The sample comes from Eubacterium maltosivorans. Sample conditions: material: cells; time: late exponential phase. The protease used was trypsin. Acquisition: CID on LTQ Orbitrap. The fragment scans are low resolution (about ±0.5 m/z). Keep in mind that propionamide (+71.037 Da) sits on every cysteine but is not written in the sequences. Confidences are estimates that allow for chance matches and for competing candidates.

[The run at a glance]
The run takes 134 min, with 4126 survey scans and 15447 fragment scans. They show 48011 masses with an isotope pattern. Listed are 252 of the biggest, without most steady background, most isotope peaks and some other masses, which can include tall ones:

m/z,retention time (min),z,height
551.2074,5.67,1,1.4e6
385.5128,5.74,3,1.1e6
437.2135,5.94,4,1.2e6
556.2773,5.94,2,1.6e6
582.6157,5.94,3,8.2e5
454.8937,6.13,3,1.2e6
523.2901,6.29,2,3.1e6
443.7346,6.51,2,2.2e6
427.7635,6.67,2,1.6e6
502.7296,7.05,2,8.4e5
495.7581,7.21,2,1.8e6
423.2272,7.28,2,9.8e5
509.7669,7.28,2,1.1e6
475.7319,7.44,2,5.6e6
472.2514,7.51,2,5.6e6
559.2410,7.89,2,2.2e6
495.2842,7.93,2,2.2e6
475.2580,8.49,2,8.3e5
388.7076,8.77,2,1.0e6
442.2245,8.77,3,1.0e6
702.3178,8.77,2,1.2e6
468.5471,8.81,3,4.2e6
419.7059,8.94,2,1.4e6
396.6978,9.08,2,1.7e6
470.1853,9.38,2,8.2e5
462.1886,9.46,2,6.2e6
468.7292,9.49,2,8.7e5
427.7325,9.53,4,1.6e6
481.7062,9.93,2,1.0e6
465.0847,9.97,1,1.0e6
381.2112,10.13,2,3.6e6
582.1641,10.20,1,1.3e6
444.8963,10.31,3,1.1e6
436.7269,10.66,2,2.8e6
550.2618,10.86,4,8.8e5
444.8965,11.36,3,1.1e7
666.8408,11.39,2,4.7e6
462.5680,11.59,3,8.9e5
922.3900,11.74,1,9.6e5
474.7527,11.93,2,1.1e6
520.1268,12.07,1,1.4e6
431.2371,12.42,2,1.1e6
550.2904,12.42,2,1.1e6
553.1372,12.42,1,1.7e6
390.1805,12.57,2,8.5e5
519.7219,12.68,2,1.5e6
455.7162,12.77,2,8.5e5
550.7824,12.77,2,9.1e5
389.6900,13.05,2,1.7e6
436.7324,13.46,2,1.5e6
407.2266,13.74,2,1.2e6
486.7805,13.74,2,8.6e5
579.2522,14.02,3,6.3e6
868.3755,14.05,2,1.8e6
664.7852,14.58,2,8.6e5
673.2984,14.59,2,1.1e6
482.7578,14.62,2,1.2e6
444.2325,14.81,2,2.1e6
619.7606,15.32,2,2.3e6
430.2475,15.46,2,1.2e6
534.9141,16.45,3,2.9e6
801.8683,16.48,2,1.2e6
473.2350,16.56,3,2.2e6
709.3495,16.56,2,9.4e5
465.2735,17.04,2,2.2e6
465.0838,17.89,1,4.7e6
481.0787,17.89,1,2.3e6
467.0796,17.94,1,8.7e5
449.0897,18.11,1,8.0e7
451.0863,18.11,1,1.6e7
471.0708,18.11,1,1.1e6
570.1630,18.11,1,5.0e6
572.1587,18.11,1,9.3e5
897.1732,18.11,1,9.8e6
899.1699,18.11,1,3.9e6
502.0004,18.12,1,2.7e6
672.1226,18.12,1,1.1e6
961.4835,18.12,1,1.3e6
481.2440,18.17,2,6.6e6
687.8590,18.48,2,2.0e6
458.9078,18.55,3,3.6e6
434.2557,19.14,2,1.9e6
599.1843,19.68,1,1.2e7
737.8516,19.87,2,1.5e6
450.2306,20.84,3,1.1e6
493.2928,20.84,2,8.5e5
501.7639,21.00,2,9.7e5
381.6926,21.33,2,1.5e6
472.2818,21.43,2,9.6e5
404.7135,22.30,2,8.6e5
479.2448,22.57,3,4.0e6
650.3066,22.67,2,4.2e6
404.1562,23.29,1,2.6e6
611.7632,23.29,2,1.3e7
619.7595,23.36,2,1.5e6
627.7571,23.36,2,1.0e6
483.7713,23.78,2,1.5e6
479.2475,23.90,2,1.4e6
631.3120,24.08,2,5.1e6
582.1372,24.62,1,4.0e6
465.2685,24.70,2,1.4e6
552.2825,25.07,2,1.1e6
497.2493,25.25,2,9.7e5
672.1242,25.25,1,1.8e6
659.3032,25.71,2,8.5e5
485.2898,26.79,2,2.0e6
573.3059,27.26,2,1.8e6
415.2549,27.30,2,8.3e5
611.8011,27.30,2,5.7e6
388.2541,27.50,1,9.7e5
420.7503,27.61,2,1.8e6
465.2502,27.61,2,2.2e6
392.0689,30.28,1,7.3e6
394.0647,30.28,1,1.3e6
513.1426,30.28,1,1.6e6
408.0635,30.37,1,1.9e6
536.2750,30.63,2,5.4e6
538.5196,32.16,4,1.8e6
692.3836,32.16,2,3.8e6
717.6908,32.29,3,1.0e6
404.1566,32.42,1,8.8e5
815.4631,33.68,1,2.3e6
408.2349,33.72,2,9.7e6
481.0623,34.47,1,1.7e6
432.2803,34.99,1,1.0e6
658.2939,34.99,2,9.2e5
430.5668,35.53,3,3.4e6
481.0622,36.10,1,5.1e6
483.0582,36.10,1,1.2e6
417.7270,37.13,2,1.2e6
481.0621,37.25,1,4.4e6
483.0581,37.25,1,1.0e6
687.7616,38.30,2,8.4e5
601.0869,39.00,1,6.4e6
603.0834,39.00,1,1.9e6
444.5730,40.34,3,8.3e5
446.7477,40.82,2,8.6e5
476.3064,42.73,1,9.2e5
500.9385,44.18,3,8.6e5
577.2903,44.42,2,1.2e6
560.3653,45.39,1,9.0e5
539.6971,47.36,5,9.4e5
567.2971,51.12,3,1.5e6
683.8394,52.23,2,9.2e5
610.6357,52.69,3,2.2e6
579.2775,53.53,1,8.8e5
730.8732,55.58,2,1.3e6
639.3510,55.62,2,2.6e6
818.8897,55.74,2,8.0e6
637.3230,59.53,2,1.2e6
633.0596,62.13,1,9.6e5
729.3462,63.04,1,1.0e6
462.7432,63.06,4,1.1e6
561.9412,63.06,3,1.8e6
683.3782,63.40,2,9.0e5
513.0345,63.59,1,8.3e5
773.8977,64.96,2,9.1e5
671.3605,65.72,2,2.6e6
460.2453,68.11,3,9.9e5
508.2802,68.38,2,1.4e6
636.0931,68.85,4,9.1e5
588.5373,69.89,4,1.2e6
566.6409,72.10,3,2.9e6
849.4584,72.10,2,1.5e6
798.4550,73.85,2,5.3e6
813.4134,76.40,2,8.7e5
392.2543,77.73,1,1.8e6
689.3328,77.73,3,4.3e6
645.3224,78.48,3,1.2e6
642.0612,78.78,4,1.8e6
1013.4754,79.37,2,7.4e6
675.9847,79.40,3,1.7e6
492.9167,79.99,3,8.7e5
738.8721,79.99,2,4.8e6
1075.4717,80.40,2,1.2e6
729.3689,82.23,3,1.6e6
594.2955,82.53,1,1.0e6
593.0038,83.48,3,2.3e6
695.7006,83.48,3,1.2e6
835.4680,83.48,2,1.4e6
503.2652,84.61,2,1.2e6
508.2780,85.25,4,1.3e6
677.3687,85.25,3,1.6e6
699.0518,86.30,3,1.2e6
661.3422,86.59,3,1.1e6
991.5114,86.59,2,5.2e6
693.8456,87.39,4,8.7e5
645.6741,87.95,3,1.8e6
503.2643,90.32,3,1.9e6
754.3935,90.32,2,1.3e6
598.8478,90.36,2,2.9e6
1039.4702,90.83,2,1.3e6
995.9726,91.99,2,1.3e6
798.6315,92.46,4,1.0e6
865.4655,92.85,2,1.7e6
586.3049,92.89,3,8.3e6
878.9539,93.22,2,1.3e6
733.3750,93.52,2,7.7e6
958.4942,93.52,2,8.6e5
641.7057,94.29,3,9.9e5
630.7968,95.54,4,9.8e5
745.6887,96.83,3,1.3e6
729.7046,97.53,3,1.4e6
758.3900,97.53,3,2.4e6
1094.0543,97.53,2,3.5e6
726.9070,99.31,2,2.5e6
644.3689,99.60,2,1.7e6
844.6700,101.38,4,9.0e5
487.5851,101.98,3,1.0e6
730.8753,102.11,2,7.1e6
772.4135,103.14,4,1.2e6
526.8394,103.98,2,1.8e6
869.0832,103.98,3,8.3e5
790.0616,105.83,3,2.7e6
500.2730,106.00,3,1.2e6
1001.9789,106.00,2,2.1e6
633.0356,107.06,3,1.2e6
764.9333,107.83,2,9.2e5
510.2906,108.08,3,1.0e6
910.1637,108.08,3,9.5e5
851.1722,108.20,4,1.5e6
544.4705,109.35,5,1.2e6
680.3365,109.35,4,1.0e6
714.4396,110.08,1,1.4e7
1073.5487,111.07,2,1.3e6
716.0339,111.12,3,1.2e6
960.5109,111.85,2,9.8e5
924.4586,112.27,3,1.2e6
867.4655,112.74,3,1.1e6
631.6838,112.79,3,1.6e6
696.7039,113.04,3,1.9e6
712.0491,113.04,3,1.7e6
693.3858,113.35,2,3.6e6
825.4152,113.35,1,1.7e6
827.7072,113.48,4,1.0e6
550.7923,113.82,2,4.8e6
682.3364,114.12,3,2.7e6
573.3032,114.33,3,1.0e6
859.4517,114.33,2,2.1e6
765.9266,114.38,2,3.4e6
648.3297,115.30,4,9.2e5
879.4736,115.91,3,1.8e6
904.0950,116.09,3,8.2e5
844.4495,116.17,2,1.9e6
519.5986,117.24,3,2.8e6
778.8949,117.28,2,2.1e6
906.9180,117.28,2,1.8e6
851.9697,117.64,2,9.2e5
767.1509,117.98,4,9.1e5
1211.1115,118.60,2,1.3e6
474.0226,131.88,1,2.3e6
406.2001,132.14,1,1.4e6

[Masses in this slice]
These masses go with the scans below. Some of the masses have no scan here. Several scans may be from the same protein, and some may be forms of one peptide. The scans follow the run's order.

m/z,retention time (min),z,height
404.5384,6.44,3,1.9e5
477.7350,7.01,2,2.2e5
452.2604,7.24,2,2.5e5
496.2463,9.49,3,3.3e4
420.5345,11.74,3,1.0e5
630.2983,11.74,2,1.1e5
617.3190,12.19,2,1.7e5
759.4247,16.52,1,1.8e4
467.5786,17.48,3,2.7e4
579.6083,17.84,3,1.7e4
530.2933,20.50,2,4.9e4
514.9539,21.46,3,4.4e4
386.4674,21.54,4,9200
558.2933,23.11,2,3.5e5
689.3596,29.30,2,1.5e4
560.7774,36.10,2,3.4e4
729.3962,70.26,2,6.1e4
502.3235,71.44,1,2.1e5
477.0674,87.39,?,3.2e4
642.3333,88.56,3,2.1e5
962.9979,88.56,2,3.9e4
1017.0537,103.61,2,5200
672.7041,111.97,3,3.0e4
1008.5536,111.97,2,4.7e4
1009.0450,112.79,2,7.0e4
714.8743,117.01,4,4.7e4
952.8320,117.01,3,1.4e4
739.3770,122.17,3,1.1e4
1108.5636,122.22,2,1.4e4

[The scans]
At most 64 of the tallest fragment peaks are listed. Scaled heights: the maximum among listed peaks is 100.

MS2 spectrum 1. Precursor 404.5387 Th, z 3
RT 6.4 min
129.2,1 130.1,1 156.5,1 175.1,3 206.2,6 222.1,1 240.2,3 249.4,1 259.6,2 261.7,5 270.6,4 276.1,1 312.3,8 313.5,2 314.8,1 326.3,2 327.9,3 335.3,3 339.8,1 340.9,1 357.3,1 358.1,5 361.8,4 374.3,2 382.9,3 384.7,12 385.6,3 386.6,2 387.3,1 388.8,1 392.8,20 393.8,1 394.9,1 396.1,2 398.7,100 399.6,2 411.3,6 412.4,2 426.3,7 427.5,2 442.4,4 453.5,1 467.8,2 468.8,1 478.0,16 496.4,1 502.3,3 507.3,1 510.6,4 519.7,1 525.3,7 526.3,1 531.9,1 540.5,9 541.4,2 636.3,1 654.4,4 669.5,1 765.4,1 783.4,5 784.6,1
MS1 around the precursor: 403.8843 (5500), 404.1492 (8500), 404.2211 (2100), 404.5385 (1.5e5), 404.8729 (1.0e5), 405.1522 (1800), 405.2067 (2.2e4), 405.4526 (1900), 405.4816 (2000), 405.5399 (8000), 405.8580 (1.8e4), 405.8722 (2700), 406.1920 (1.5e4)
Peak labels: 175.1 (y1) | 206.2 (y3²⁺) | 240.2 (b2-H2O) | 312.3 (y2) | 327.9 (b6-H2O²⁺) | 335.3 (y5²⁺) | 361.8 (y9³⁺) | 384.7 (y6²⁺) | 398.7 (precursor-H2O³⁺) | 411.3 (y3) | 412.4 (y3 isotope) | 426.3 (b4-H2O) | 478.0 (y8²⁺) | 525.3 (b5-H2O) | 526.3 (b5-H2O isotope) | 540.5 (y4) | 541.4 (y4 isotope) | 654.4 (b6-H2O) | 783.4 (b7-H2O) | 784.6 (b7-H2O isotope)
Best hit: EKADVEEVHR
Match confidence: almost certain
Lower-ranked matches: none
Protein: V-type ATP synthase subunit E (CPZ25_003365, A0A4P9C4W3)

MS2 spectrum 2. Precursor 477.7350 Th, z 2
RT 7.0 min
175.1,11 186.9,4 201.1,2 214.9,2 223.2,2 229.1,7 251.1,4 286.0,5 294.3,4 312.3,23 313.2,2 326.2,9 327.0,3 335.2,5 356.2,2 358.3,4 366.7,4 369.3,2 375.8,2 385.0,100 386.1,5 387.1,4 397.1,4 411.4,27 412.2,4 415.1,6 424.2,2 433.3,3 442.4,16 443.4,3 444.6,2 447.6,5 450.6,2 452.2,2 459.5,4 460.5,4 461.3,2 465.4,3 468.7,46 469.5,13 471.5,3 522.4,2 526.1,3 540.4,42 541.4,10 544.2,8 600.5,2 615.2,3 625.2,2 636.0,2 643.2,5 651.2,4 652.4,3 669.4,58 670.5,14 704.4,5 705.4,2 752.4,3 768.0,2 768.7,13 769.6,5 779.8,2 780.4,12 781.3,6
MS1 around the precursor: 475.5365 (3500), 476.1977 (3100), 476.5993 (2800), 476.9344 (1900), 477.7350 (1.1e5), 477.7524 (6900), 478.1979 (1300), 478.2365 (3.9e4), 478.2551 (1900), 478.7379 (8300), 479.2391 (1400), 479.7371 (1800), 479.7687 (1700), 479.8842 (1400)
Relative to scan 1, the neutral mass is about 257.14 Da lighter. The peaks in common include scan 1's y1, y2, y3, y4 and y6²⁺.
Peak labels: 175.1 (y1) | 294.3 (y2-H2O) | 312.3 (y2) | 385.0 (y6²⁺) | 411.4 (y3) | 412.2 (y3 isotope) | 442.4 (y7²⁺) | 468.7 (precursor-H2O²⁺) | 522.4 (y4-H2O) | 540.4 (y4) | 541.4 (y4 isotope) | 544.2 (b5) | 669.4 (y5) | 670.5 (y5 isotope) | 768.7 (y6) | 769.6 (y6 isotope) | 780.4 (b7) | 781.3 (b7 isotope)
Best hit: ADVEEVHR
Match confidence: almost certain
Lower-ranked matches: none
Protein: V-type ATP synthase subunit E (CPZ25_003365, A0A4P9C4W3)

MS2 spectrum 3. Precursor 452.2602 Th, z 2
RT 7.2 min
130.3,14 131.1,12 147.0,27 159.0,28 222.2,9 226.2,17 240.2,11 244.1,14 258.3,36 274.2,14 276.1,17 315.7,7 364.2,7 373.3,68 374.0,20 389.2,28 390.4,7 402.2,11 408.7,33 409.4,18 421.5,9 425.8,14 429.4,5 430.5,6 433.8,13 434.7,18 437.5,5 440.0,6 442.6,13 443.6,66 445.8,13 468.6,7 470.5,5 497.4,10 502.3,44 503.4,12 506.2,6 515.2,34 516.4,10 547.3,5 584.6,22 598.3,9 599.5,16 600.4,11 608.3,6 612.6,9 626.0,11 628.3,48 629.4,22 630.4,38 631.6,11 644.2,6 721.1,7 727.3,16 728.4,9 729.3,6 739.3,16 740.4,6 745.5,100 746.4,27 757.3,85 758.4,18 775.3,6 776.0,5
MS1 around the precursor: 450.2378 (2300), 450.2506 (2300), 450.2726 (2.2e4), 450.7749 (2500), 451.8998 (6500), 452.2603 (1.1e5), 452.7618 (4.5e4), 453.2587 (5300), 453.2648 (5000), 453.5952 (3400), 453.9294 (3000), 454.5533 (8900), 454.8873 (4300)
Peak labels: 147.0 (y1) | 159.0 (b2) | 258.3 (b5²⁺) | 274.2 (b3) | 276.1 (y2) | 315.7 (y5²⁺) | 364.2 (y6-H2O²⁺) | 373.3 (y6²⁺) | 389.2 (y3) | 390.4 (y3 isotope) | 402.2 (b4) | 408.7 (y7²⁺) | 443.6 (precursor-H2O²⁺) | 502.3 (y4) | 503.4 (y4 isotope) | 515.2 (b5) | 516.4 (b5 isotope) | 628.3 (b6) | 629.4 (b6 isotope) | 630.4 (y5) | 631.6 (y5 isotope) | 739.3 (b7-H2O) | 745.5 (y6) | 746.4 (y6 isotope) | 757.3 (b7) | 758.4 (b7 isotope)
Best hit: SADKIIEK
Match confidence: almost certain
Lower-ranked matches: none
Protein: V-type ATP synthase subunit E (CPZ25_003365, A0A4P9C4W3)

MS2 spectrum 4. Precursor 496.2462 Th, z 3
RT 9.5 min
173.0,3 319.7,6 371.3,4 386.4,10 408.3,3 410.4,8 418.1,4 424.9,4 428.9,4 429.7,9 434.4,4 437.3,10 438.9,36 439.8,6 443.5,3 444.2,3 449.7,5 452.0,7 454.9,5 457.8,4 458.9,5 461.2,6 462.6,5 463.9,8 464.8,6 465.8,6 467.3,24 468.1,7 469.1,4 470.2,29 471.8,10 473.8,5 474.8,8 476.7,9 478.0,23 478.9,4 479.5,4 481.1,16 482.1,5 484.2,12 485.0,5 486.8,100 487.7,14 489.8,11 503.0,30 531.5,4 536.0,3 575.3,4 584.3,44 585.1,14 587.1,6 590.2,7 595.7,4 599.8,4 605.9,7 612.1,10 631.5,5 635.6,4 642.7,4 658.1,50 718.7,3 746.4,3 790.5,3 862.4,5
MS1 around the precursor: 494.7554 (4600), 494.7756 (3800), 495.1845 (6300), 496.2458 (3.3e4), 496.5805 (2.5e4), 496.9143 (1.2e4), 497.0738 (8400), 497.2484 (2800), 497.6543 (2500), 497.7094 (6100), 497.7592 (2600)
Peak labels: 173.0 (b2) | 410.4 (y7²⁺) | 438.9 (y11³⁺) | 467.3 (y8²⁺) | 484.2 (b9-NH3²⁺ or b9-H2O²⁺) | 503.0 (y9²⁺) | 584.3 (y10²⁺) | 631.5 (y5) | 658.1 (y11²⁺)
Best hit: GDFYANTSKEKAR
Match confidence: almost certain
Lower-ranked matches: none
Protein: XRE family transcriptional regulator (CPZ25_005370, A0A4P9C5X8)

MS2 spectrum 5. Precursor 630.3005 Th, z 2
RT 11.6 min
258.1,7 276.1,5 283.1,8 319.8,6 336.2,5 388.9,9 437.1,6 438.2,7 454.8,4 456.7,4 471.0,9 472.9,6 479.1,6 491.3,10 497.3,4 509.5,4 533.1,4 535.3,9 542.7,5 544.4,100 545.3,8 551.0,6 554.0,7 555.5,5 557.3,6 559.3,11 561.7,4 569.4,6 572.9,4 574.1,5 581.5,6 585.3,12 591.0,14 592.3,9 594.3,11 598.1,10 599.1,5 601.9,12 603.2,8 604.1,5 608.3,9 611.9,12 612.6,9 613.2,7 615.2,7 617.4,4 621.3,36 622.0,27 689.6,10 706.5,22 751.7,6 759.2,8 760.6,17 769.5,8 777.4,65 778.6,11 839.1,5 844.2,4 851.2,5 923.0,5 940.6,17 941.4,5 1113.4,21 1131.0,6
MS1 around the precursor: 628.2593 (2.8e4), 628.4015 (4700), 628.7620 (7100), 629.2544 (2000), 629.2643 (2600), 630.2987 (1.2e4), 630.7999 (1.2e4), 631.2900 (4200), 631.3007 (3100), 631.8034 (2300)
Peak labels: 258.1 (y2-H2O) | 276.1 (y2) | 471.0 (y8²⁺) | 491.3 (y4) | 535.3 (y9-H2O²⁺) | 544.4 (y9²⁺) | 592.3 (y5) | 601.9 (y10²⁺) | 621.3 (precursor-H2O²⁺) | 706.5 (y6) | 769.5 (b7) | 777.4 (y7) | 940.6 (y8) | 941.4 (y8 isotope) | 1113.4 (b10)
Best hit: GDFYANTSKEK
Match confidence: almost certain
Lower-ranked matches: none
Protein: XRE family transcriptional regulator (CPZ25_005370, A0A4P9C5X8)

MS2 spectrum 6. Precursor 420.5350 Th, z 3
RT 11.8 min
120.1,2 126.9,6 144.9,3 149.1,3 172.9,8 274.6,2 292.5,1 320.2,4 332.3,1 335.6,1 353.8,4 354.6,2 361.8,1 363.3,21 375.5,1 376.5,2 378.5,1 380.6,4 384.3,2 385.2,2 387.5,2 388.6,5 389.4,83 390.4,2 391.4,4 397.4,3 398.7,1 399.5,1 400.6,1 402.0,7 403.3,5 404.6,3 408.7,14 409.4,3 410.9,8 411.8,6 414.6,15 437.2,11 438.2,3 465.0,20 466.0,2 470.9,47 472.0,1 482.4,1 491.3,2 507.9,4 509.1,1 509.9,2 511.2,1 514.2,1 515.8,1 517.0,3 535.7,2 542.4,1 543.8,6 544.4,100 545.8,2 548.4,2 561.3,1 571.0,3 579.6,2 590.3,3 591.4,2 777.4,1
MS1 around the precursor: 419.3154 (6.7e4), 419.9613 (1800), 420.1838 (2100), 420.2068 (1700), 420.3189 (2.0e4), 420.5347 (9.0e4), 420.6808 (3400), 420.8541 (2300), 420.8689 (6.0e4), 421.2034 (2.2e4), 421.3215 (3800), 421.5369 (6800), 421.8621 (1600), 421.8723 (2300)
Relative to scan 4, this peptide measures about 227.13 Da lighter. Shared peaks include scan 4's b2. Moved by the same mass, divided by the ion's charge: that scan's y8²⁺ to 353.8 (y6²⁺ here), y9²⁺ to 389.4 (y7²⁺ here), y10²⁺ to 470.9 (y8²⁺ here), y11²⁺ to 544.4 (y9²⁺ here), y11³⁺ to 363.3 (y9³⁺ here).
Peak labels: 172.9 (b2) | 320.2 (b3) | 353.8 (y6²⁺) | 363.3 (y9³⁺) | 389.4 (y7²⁺) | 414.6 (precursor-H2O³⁺) | 470.9 (y8²⁺) | 544.4 (y9²⁺)
Best hit: GDFYANTSKEK
Match confidence: almost certain
Lower-ranked matches: none
Protein: XRE family transcriptional regulator (CPZ25_005370, A0A4P9C5X8)

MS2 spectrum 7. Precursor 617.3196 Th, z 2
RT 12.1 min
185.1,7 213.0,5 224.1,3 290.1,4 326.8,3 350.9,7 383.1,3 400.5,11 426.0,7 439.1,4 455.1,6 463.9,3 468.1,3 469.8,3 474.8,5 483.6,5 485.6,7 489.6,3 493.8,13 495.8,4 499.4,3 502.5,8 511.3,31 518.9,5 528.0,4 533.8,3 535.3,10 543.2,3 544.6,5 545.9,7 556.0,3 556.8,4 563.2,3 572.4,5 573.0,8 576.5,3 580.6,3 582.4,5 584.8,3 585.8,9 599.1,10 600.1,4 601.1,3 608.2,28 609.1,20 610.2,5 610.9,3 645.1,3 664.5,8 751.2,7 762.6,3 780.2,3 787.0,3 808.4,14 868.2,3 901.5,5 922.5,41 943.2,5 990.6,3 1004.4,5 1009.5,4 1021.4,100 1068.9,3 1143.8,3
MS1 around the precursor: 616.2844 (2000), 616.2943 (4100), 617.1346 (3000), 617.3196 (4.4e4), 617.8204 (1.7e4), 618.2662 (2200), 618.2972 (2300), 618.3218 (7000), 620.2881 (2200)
Peak labels: 185.1 (a2) | 502.5 (y10-H2O²⁺) | 511.3 (y10²⁺) | 535.3 (y5) | 608.2 (precursor-H2O²⁺) | 664.5 (y6) | 808.4 (y8) | 922.5 (y9) | 1021.4 (y10)
Best hit: IVVNGSETGTEK
Match confidence: almost certain
Lower-ranked matches: none
Protein: V-type ATP synthase subunit E (CPZ25_003365, A0A4P9C4W3)

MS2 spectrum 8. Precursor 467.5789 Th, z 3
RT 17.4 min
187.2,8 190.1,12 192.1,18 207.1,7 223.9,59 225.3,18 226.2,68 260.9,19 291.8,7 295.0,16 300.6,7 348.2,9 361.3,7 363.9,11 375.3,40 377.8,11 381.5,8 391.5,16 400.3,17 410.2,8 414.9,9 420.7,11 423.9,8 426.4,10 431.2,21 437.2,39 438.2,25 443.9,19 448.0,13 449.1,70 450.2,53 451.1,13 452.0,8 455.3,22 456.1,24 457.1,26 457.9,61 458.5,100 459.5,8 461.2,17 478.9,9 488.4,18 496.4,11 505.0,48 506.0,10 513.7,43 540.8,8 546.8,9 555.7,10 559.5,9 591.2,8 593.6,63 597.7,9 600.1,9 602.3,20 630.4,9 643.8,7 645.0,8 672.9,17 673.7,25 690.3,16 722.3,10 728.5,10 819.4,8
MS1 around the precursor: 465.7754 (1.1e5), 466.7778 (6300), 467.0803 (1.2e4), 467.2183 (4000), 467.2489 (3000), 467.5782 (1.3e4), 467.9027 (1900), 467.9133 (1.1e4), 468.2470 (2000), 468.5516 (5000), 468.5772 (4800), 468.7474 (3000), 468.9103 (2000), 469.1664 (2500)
Peak labels: 300.6 (b5²⁺) | 375.3 (y3) | 400.3 (b3 or b7²⁺) | 488.4 (y4) | 505.0 (b9-H2O²⁺) | 513.7 (b9²⁺) | 602.3 (y5) | 728.5 (b6)
Best hit: ERNLSQANLAER
Match confidence: more likely than not
Lower-ranked matches: none
Protein: XRE family transcriptional regulator (CPZ25_005370, A0A4P9C5X8), if the peptide is right

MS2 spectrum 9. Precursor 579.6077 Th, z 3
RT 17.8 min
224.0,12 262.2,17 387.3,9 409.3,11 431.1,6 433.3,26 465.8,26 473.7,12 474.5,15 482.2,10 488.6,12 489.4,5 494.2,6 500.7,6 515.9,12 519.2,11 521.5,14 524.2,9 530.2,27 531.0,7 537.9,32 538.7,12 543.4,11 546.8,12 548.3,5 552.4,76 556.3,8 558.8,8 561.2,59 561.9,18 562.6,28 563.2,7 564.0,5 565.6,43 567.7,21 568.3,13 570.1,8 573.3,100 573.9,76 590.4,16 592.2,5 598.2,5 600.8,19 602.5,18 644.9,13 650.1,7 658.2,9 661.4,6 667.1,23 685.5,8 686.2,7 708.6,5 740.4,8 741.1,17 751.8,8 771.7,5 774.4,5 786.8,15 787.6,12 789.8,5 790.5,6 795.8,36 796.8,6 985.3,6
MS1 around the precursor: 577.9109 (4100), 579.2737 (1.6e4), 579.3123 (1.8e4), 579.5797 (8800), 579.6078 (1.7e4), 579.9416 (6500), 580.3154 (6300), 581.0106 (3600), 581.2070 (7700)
Peak labels: 474.5 (b7²⁺) | 519.2 (y5) | 537.9 (y10²⁺) | 573.9 (b9²⁺) | 590.4 (y6) | 602.5 (y11²⁺) | 661.4 (y7) | 667.1 (y12²⁺) | 685.5 (b12-H2O²⁺) | 740.4 (y13²⁺) | 774.4 (b6-NH3) | 795.8 (b14²⁺)
Best hit: QQM[+15.9949]EEERQAAVAMAK picked at isotope +1
Match confidence: about even
Lower-ranked matches: Q[+0.9840]QM[+15.9949]EEERQAAVAMAK (less likely); QQ[+0.9840]M[+15.9949]EEERQAAVAMAK (less likely); QQM[+15.9949]EEERQ[+0.9840]AAVAMAK (less likely)
Protein: Large ribosomal subunit protein bL9 (rplI, A0A4V1GM67)

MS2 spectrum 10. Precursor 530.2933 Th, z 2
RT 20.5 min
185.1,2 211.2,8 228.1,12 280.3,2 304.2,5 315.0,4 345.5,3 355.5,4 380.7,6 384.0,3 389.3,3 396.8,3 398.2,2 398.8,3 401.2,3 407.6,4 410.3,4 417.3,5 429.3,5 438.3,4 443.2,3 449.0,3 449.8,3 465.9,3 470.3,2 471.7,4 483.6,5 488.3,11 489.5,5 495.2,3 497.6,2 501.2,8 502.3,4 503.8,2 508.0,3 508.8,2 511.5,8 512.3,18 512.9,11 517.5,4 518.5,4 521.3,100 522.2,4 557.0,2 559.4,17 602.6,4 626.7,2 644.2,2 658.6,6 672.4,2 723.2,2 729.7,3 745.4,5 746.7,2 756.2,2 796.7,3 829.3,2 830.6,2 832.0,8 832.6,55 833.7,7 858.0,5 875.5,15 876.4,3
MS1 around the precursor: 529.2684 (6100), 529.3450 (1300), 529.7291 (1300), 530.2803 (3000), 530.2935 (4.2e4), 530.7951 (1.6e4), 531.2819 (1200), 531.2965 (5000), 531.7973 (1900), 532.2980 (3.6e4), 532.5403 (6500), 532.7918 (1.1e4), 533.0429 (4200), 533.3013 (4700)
Peak labels: 211.2 (b2-NH3) | 228.1 (b2) | 304.2 (y2) | 417.3 (y3) | 470.3 (y4-H2O) | 488.3 (y4) | 489.5 (y4 isotope) | 501.2 (b5) | 521.3 (precursor-H2O²⁺) | 559.4 (y5) | 658.6 (y6) | 745.4 (y7) | 832.6 (y8) | 833.7 (y8 isotope)
Best hit: VQSSVAAIER
Match confidence: almost certain
Lower-ranked matches: none
Protein: V-type ATP synthase subunit E (CPZ25_003365, A0A4P9C4W3)

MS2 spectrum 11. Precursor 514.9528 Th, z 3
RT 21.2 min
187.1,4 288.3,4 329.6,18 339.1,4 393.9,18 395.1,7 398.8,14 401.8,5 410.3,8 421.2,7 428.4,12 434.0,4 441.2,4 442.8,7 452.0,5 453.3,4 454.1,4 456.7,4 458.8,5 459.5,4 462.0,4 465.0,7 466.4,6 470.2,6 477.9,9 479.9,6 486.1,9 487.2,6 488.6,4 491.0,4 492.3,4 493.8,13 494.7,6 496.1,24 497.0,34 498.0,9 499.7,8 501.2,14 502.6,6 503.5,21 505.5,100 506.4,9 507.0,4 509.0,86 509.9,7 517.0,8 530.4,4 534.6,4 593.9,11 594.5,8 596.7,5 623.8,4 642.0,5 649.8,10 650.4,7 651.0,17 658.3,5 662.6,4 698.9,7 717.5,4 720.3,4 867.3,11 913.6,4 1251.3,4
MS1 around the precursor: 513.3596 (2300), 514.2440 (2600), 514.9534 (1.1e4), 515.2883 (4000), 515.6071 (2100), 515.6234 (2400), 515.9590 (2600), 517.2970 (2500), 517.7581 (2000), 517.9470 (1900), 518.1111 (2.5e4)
Peak labels: 410.3 (b4-H2O) | 458.8 (y8²⁺) | 509.0 (precursor-H2O³⁺) | 593.9 (y11²⁺) | 650.4 (y12²⁺)
Best hit: ENIAKAEEAQALKK
Match confidence: almost certain
Lower-ranked matches: none
Protein: Large ribosomal subunit protein bL9 (rplI, A0A4V1GM67)

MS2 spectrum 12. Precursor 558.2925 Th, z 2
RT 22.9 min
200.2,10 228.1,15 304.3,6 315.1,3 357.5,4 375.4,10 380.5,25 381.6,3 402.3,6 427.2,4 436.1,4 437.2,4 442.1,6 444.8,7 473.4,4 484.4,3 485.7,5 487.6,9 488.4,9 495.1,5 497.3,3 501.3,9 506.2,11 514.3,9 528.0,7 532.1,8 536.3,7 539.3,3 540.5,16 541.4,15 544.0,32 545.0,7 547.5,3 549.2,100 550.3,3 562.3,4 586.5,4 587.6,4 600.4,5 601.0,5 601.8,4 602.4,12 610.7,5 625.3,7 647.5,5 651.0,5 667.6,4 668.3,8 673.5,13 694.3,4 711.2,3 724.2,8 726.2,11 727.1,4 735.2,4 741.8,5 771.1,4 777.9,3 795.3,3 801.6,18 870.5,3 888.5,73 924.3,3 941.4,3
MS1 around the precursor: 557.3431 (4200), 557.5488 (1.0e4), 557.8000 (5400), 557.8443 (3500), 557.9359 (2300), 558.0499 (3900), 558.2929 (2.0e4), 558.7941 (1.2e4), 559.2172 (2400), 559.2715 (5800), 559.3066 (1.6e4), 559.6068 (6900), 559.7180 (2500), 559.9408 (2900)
Peak labels: 200.2 (a2) | 228.1 (b2) | 304.3 (y2) | 315.1 (b3) | 375.4 (y3) | 497.3 (b5-NH3) | 501.3 (y9²⁺) | 514.3 (b5) | 549.2 (precursor-H2O²⁺) | 602.4 (y5) | 673.5 (y6) | 801.6 (y7) | 870.5 (y8-H2O) | 888.5 (y8)
Best hit: NLSQANLAER
Match confidence: almost certain
Lower-ranked matches: none
Protein: XRE family transcriptional regulator (CPZ25_005370, A0A4P9C5X8)

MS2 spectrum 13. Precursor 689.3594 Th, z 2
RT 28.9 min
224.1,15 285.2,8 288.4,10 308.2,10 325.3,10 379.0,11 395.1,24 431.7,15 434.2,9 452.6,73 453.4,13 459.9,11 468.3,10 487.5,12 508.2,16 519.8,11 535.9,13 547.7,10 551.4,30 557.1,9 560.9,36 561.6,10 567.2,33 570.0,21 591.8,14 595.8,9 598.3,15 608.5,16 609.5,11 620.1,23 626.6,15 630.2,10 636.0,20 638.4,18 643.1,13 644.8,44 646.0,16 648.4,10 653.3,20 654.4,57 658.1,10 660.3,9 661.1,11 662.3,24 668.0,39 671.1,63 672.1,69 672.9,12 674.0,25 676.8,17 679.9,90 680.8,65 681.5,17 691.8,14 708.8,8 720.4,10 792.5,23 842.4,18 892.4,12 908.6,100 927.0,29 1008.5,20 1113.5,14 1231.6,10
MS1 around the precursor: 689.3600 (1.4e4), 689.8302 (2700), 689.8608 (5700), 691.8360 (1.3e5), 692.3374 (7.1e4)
Peak labels: 395.1 (y3) | 452.6 (y4) | 453.4 (y4 isotope) | 560.9 (y10²⁺) | 567.2 (y5) | 679.9 (precursor-H2O²⁺) | 908.6 (y8)
Best hit: AGEIVNVKDGYGR
Match confidence: less likely
Lower-ranked matches: none
Protein: Large ribosomal subunit protein bL9 (rplI, A0A4V1GM67), if the peptide is right

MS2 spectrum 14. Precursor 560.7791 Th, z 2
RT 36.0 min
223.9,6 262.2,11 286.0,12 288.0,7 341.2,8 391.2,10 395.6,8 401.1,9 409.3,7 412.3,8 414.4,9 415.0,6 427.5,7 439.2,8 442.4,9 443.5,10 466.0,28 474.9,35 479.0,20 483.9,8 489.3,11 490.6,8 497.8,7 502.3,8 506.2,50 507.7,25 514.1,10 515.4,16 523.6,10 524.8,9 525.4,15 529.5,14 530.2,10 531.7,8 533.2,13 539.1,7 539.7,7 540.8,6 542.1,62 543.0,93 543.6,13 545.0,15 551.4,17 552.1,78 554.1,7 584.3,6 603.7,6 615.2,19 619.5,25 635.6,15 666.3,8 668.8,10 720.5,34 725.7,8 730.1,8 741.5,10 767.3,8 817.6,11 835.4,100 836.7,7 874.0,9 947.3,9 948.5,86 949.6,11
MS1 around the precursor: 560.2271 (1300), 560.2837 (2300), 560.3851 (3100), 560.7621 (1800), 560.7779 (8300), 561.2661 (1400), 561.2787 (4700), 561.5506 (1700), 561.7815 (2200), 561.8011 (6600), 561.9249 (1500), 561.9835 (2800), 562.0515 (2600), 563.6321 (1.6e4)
Peak labels: 262.2 (y2) | 286.0 (b3) | 391.2 (y3) | 401.1 (b4) | 474.9 (y8²⁺) | 502.3 (b5) | 506.2 (y4) | 552.1 (precursor-H2O²⁺) | 615.2 (b6) | 619.5 (y5) | 720.5 (y6) | 835.4 (y7) | 948.5 (y8) | 949.6 (y8 isotope)
Best hit: TALDTLDESR
Match confidence: almost certain
Lower-ranked matches: none
Protein: V-type ATP synthase subunit E (CPZ25_003365, A0A4P9C4W3)

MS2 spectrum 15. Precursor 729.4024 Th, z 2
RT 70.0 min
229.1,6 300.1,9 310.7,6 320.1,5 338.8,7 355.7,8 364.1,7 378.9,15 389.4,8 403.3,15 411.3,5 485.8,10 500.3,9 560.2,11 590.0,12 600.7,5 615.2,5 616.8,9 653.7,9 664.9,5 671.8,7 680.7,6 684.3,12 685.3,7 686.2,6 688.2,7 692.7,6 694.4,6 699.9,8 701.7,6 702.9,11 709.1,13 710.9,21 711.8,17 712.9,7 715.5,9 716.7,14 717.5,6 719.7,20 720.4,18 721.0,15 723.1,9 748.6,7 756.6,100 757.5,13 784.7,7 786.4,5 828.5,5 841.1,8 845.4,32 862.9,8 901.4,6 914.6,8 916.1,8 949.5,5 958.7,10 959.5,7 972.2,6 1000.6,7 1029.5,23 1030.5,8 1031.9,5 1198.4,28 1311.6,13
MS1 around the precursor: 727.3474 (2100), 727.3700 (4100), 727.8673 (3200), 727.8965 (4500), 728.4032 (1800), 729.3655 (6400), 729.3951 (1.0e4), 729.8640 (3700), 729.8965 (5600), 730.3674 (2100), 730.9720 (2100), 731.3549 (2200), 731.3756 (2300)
Peak labels: 229.1 (b2) | 300.1 (b3) | 389.4 (y3) | 411.3 (b4-H2O) | 500.3 (b5) | 615.2 (y11²⁺) | 671.8 (y12²⁺) | 720.4 (precursor-H2O²⁺) | 828.5 (y7-NH3) | 845.4 (y7) | 958.7 (y8) | 959.5 (y8 isotope) | 1029.5 (y9) | 1030.5 (y9 isotope) | 1198.4 (b11) | 1311.6 (b12)
Best hit: DIAEALEAQKEIK
Match confidence: highly likely
Lower-ranked matches: none
Protein: Large ribosomal subunit protein bL9 (rplI, A0A4V1GM67)

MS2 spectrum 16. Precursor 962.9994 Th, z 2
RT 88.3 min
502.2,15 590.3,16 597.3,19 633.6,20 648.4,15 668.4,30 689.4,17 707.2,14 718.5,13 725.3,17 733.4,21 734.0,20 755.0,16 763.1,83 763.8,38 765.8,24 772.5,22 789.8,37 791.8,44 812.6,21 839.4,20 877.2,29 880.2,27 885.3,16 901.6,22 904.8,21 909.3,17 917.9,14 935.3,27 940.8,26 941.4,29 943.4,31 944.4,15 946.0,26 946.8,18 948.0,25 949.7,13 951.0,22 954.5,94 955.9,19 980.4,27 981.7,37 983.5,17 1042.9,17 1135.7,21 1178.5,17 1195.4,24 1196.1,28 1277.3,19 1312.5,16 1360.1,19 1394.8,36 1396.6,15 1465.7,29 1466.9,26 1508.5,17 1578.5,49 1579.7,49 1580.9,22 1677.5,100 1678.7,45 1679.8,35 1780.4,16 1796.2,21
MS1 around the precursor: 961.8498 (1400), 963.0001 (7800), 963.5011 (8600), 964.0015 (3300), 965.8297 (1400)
Peak labels: 502.2 (b5) | 597.3 (b6-H2O) | 733.4 (b13²⁺) | 763.1 (y13²⁺) | 789.8 (b14²⁺) | 1178.5 (y10-NH3) | 1195.4 (y10) | 1394.8 (b12) | 1465.7 (b13) | 1466.9 (b13 isotope) | 1578.5 (b14) | 1579.7 (b14 isotope)
Best hit: TALDTLDESRYEALVTK
Match confidence: almost certain
Lower-ranked matches: none
Protein: V-type ATP synthase subunit E (CPZ25_003365, A0A4P9C4W3)

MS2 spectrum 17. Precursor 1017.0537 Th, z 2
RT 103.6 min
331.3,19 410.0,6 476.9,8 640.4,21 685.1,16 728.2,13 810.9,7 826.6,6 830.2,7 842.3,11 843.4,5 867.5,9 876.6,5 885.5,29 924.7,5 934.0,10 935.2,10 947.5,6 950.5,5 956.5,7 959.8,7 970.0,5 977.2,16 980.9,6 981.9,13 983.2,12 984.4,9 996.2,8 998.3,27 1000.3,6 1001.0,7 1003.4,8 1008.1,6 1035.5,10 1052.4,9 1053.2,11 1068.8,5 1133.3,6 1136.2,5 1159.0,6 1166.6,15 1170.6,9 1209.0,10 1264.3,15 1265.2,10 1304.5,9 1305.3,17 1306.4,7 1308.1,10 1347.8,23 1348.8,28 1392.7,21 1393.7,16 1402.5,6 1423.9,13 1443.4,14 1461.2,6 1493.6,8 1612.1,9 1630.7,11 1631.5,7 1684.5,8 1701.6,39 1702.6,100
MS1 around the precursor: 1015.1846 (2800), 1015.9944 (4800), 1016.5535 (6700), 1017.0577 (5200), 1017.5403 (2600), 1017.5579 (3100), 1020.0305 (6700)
Peak labels: 331.3 (y3) | 410.0 (b3) | 640.4 (y6) | 685.1 (b5) | 867.5 (y8) | 876.6 (y16-H2O²⁺) | 885.5 (y16²⁺) | 1035.5 (b9-NH3) | 1052.4 (b9) | 1347.8 (y13) | 1392.7 (b12) | 1393.7 (b12 isotope) | 1701.6 (b15)
Best hit: YVFM[+15.9949]QPNGVLVQPLVPSK picked at isotope +1
Match confidence: highly likely
Lower-ranked matches: YVFM[+15.9949]QPN[+0.9840]GVLVQPLVPSK (less likely)
Protein: XRE family transcriptional regulator (CPZ25_005370, A0A4P9C5X8)

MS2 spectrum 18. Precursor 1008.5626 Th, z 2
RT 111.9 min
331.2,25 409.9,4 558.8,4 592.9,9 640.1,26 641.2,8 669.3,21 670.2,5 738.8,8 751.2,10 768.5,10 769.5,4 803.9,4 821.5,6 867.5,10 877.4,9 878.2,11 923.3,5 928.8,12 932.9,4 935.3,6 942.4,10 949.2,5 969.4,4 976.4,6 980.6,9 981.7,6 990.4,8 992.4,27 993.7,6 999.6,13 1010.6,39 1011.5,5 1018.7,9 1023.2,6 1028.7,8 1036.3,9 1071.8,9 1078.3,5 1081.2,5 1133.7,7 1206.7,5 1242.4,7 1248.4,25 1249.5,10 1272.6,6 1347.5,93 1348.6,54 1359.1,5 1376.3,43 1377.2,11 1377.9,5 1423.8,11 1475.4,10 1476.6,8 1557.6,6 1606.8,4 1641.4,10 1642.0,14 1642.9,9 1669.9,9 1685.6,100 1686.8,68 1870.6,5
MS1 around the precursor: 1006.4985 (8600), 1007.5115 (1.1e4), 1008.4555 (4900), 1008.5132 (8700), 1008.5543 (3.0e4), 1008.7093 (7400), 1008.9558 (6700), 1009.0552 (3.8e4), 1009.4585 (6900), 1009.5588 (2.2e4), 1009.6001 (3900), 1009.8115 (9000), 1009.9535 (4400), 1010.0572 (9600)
Peak labels: 331.2 (y3) | 409.9 (b3) | 640.1 (y6) | 669.3 (b5) | 670.2 (b5 isotope) | 738.8 (y14²⁺) | 751.2 (y7-NH3) | 768.5 (y7) | 769.5 (y7 isotope) | 803.9 (y15²⁺) | 867.5 (y8) | 877.4 (y16²⁺) | 980.6 (y9) | 981.7 (y9 isotope) | 999.6 (precursor-H2O²⁺) | 1036.3 (b9) | 1248.4 (b11) | 1249.5 (b11 isotope) | 1347.5 (y13) | 1348.6 (y13 isotope) | 1376.3 (b12) | 1377.2 (b12 isotope) | 1475.4 (y14) | 1606.8 (y15) | 1685.6 (b15) | 1686.8 (b15 isotope)
Best hit: YVFMQPNGVLVQPLVPSK
Match confidence: highly likely
Lower-ranked matches: none
Protein: XRE family transcriptional regulator (CPZ25_005370, A0A4P9C5X8)

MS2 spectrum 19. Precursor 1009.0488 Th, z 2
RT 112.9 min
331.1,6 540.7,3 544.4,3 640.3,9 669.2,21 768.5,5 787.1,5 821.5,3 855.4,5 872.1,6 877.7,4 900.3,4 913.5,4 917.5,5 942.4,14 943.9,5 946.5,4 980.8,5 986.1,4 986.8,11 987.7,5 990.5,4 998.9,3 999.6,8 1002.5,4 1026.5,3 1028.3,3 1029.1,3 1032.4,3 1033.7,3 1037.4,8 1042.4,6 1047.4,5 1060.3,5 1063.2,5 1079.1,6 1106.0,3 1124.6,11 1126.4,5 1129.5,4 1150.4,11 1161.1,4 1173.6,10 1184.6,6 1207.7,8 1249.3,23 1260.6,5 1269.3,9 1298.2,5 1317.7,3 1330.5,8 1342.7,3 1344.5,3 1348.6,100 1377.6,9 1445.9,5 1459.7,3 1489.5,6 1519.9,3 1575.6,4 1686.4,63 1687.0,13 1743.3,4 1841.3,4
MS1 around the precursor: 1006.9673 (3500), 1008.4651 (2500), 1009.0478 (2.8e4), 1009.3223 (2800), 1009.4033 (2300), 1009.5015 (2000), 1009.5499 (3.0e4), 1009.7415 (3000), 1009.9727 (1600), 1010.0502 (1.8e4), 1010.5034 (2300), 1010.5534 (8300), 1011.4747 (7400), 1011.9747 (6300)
Relative to scan 18, this peptide measures about 0.97 Da heavier. The peaks in common include scan 18's b5, y3 and y6.
Peak labels: 331.1 (y3) | 640.3 (y6) | 669.2 (b5) | 1037.4 (b9) | 1150.4 (b10) | 1348.6 (y13) | 1377.6 (b12) | 1459.7 (y14-NH3)
Best hit: YVFMQPN[+0.9840]GVLVQPLVPSK
Match confidence: more likely than not
Lower-ranked matches: none
Protein: XRE family transcriptional regulator (CPZ25_005370, A0A4P9C5X8), if the peptide is right

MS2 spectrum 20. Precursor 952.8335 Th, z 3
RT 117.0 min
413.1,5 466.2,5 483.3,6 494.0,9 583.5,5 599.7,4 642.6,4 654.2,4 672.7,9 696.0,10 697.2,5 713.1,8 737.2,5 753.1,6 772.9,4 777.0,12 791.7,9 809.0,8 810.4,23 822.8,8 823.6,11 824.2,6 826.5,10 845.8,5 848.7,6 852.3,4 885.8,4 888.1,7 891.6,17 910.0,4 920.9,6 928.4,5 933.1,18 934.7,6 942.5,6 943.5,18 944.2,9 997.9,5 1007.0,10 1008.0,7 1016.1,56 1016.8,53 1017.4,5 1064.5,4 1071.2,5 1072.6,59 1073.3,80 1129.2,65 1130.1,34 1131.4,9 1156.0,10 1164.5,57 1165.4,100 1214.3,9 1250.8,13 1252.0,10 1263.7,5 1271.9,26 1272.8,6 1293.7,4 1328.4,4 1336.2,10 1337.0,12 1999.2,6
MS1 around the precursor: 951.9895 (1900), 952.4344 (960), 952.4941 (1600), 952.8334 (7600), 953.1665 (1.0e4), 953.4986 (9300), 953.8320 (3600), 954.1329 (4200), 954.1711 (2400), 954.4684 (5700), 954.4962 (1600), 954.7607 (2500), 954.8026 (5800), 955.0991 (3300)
Peak labels: 413.1 (b4-NH3) | 672.7 (y12²⁺) | 737.2 (y13²⁺) | 777.0 (y21³⁺) | 822.8 (y15²⁺) | 826.5 (b8) | 891.6 (y24³⁺) | 942.5 (y17-H2O²⁺) | 1007.0 (y18-H2O²⁺) | 1016.1 (y18²⁺) | 1072.6 (y19²⁺) | 1129.2 (y20²⁺) | 1156.0 (y21-H2O²⁺ or y21-NH3²⁺) | 1164.5 (y21²⁺) | 1214.3 (y22²⁺) | 1263.7 (b24²⁺) | 1271.9 (y23²⁺) | 1336.2 (y24²⁺)
Best hit: ANEDVALIEQETAEKVQSSVAAIERR
Match confidence: almost certain
Lower-ranked matches: none
Protein: V-type ATP synthase subunit E (CPZ25_003365, A0A4P9C4W3)

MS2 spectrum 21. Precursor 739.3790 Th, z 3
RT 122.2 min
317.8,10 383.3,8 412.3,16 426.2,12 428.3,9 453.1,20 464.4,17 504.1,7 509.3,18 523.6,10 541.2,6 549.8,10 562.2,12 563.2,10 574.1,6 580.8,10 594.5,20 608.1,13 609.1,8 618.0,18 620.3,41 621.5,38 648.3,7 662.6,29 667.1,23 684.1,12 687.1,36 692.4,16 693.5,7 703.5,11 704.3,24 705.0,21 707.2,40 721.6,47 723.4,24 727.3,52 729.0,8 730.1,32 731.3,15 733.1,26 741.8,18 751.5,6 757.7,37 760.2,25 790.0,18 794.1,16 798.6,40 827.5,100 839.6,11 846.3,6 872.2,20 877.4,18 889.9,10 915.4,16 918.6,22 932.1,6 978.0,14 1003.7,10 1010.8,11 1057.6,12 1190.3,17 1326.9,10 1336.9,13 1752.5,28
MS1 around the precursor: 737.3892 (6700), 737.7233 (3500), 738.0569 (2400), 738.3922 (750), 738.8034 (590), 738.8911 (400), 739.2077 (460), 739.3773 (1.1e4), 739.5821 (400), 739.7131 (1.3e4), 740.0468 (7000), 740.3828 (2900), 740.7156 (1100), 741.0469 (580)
Peak labels: 428.3 (b4) | 541.2 (b5) | 620.3 (y6) | 687.1 (b6-NH3) | 704.3 (b6) | 733.1 (y7 or b13-H2O²⁺) | 790.0 (b14-H2O²⁺) | 798.6 (b14²⁺) | 827.5 (b15²⁺) | 846.3 (y8) | 872.2 (b8-H2O) | 877.4 (b16²⁺) | 978.0 (b18²⁺)
Best hit: QLADIYSVTTDYLLGVDSSR
Match confidence: highly likely
Lower-ranked matches: none
Protein: XRE family transcriptional regulator (CPZ25_005370, A0A4P9C5X8)

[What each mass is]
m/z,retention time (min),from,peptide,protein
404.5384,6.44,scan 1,EKADVEEVHR,V-type ATP synthase subunit E (A0A4P9C4W3)
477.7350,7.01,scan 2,ADVEEVHR,V-type ATP synthase subunit E (A0A4P9C4W3)
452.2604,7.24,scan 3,SADKIIEK,V-type ATP synthase subunit E (A0A4P9C4W3)
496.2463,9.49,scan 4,GDFYANTSKEKAR,XRE family transcriptional regulator (A0A4P9C5X8)
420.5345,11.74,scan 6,GDFYANTSKEK,XRE family transcriptional regulator (A0A4P9C5X8)
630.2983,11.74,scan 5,GDFYANTSKEK,XRE family transcriptional regulator (A0A4P9C5X8)
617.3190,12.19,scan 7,IVVNGSETGTEK,V-type ATP synthase subunit E (A0A4P9C4W3)
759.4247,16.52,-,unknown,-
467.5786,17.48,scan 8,ERNLSQANLAER (uncertain),"XRE family transcriptional regulator (A0A4P9C5X8), if the peptide is right"
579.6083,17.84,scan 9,QQM[+15.9949]EEERQAAVAMAK picked at isotope +1 (uncertain),rplI
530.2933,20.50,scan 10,VQSSVAAIER,V-type ATP synthase subunit E (A0A4P9C4W3)
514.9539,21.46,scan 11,ENIAKAEEAQALKK,rplI
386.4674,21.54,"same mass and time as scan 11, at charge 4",ENIAKAEEAQALKK,rplI
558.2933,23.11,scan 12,NLSQANLAER,XRE family transcriptional regulator (A0A4P9C5X8)
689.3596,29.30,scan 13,AGEIVNVKDGYGR (only a guess),"rplI, if the peptide is right"
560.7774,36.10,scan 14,TALDTLDESR,V-type ATP synthase subunit E (A0A4P9C4W3)
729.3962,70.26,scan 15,DIAEALEAQKEIK,rplI
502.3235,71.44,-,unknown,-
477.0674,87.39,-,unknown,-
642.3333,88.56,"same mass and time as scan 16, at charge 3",TALDTLDESRYEALVTK,V-type ATP synthase subunit E (A0A4P9C4W3)
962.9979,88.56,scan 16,TALDTLDESRYEALVTK,V-type ATP synthase subunit E (A0A4P9C4W3)
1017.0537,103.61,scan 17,YVFM[+15.9949]QPNGVLVQPLVPSK picked at isotope +1,XRE family transcriptional regulator (A0A4P9C5X8)
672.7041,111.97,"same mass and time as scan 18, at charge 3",YVFMQPNGVLVQPLVPSK,XRE family transcriptional regulator (A0A4P9C5X8)
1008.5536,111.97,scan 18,YVFMQPNGVLVQPLVPSK,XRE family transcriptional regulator (A0A4P9C5X8)
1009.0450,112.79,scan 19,YVFMQPN[+0.9840]GVLVQPLVPSK (uncertain),"XRE family transcriptional regulator (A0A4P9C5X8), if the peptide is right"
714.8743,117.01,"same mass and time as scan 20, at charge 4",ANEDVALIEQETAEKVQSSVAAIERR,V-type ATP synthase subunit E (A0A4P9C4W3)
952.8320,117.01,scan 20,ANEDVALIEQETAEKVQSSVAAIERR,V-type ATP synthase subunit E (A0A4P9C4W3)
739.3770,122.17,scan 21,QLADIYSVTTDYLLGVDSSR,XRE family transcriptional regulator (A0A4P9C5X8)
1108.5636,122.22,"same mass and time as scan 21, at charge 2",QLADIYSVTTDYLLGVDSSR,XRE family transcriptional regulator (A0A4P9C5X8)

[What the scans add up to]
- Scans 1, 2, 3, 7, 10, 14, 16 and 20: 8 peptides of V-type ATP synthase subunit E (CPZ25_003365, A0A4P9C4W3). These scans cover residues 2-9, 14-39, 51-60 and 91-119 of its 201 residues.
- Scans 4, 5, 6, 12, 17, 18 and 21: 5 peptides of XRE family transcriptional regulator (CPZ25_005370, A0A4P9C5X8). These scans cover residues 12-21, 46-65, 154-171 and 173-185 of its 197 residues. Scans 8 and 19 may belong here too.
- Scans 9, 11 and 15: 3 peptides of Large ribosomal subunit protein bL9 (rplI, A0A4V1GM67). These scans cover residues 42-70 and 97-109 of its 149 residues. Scan 13 may belong here too.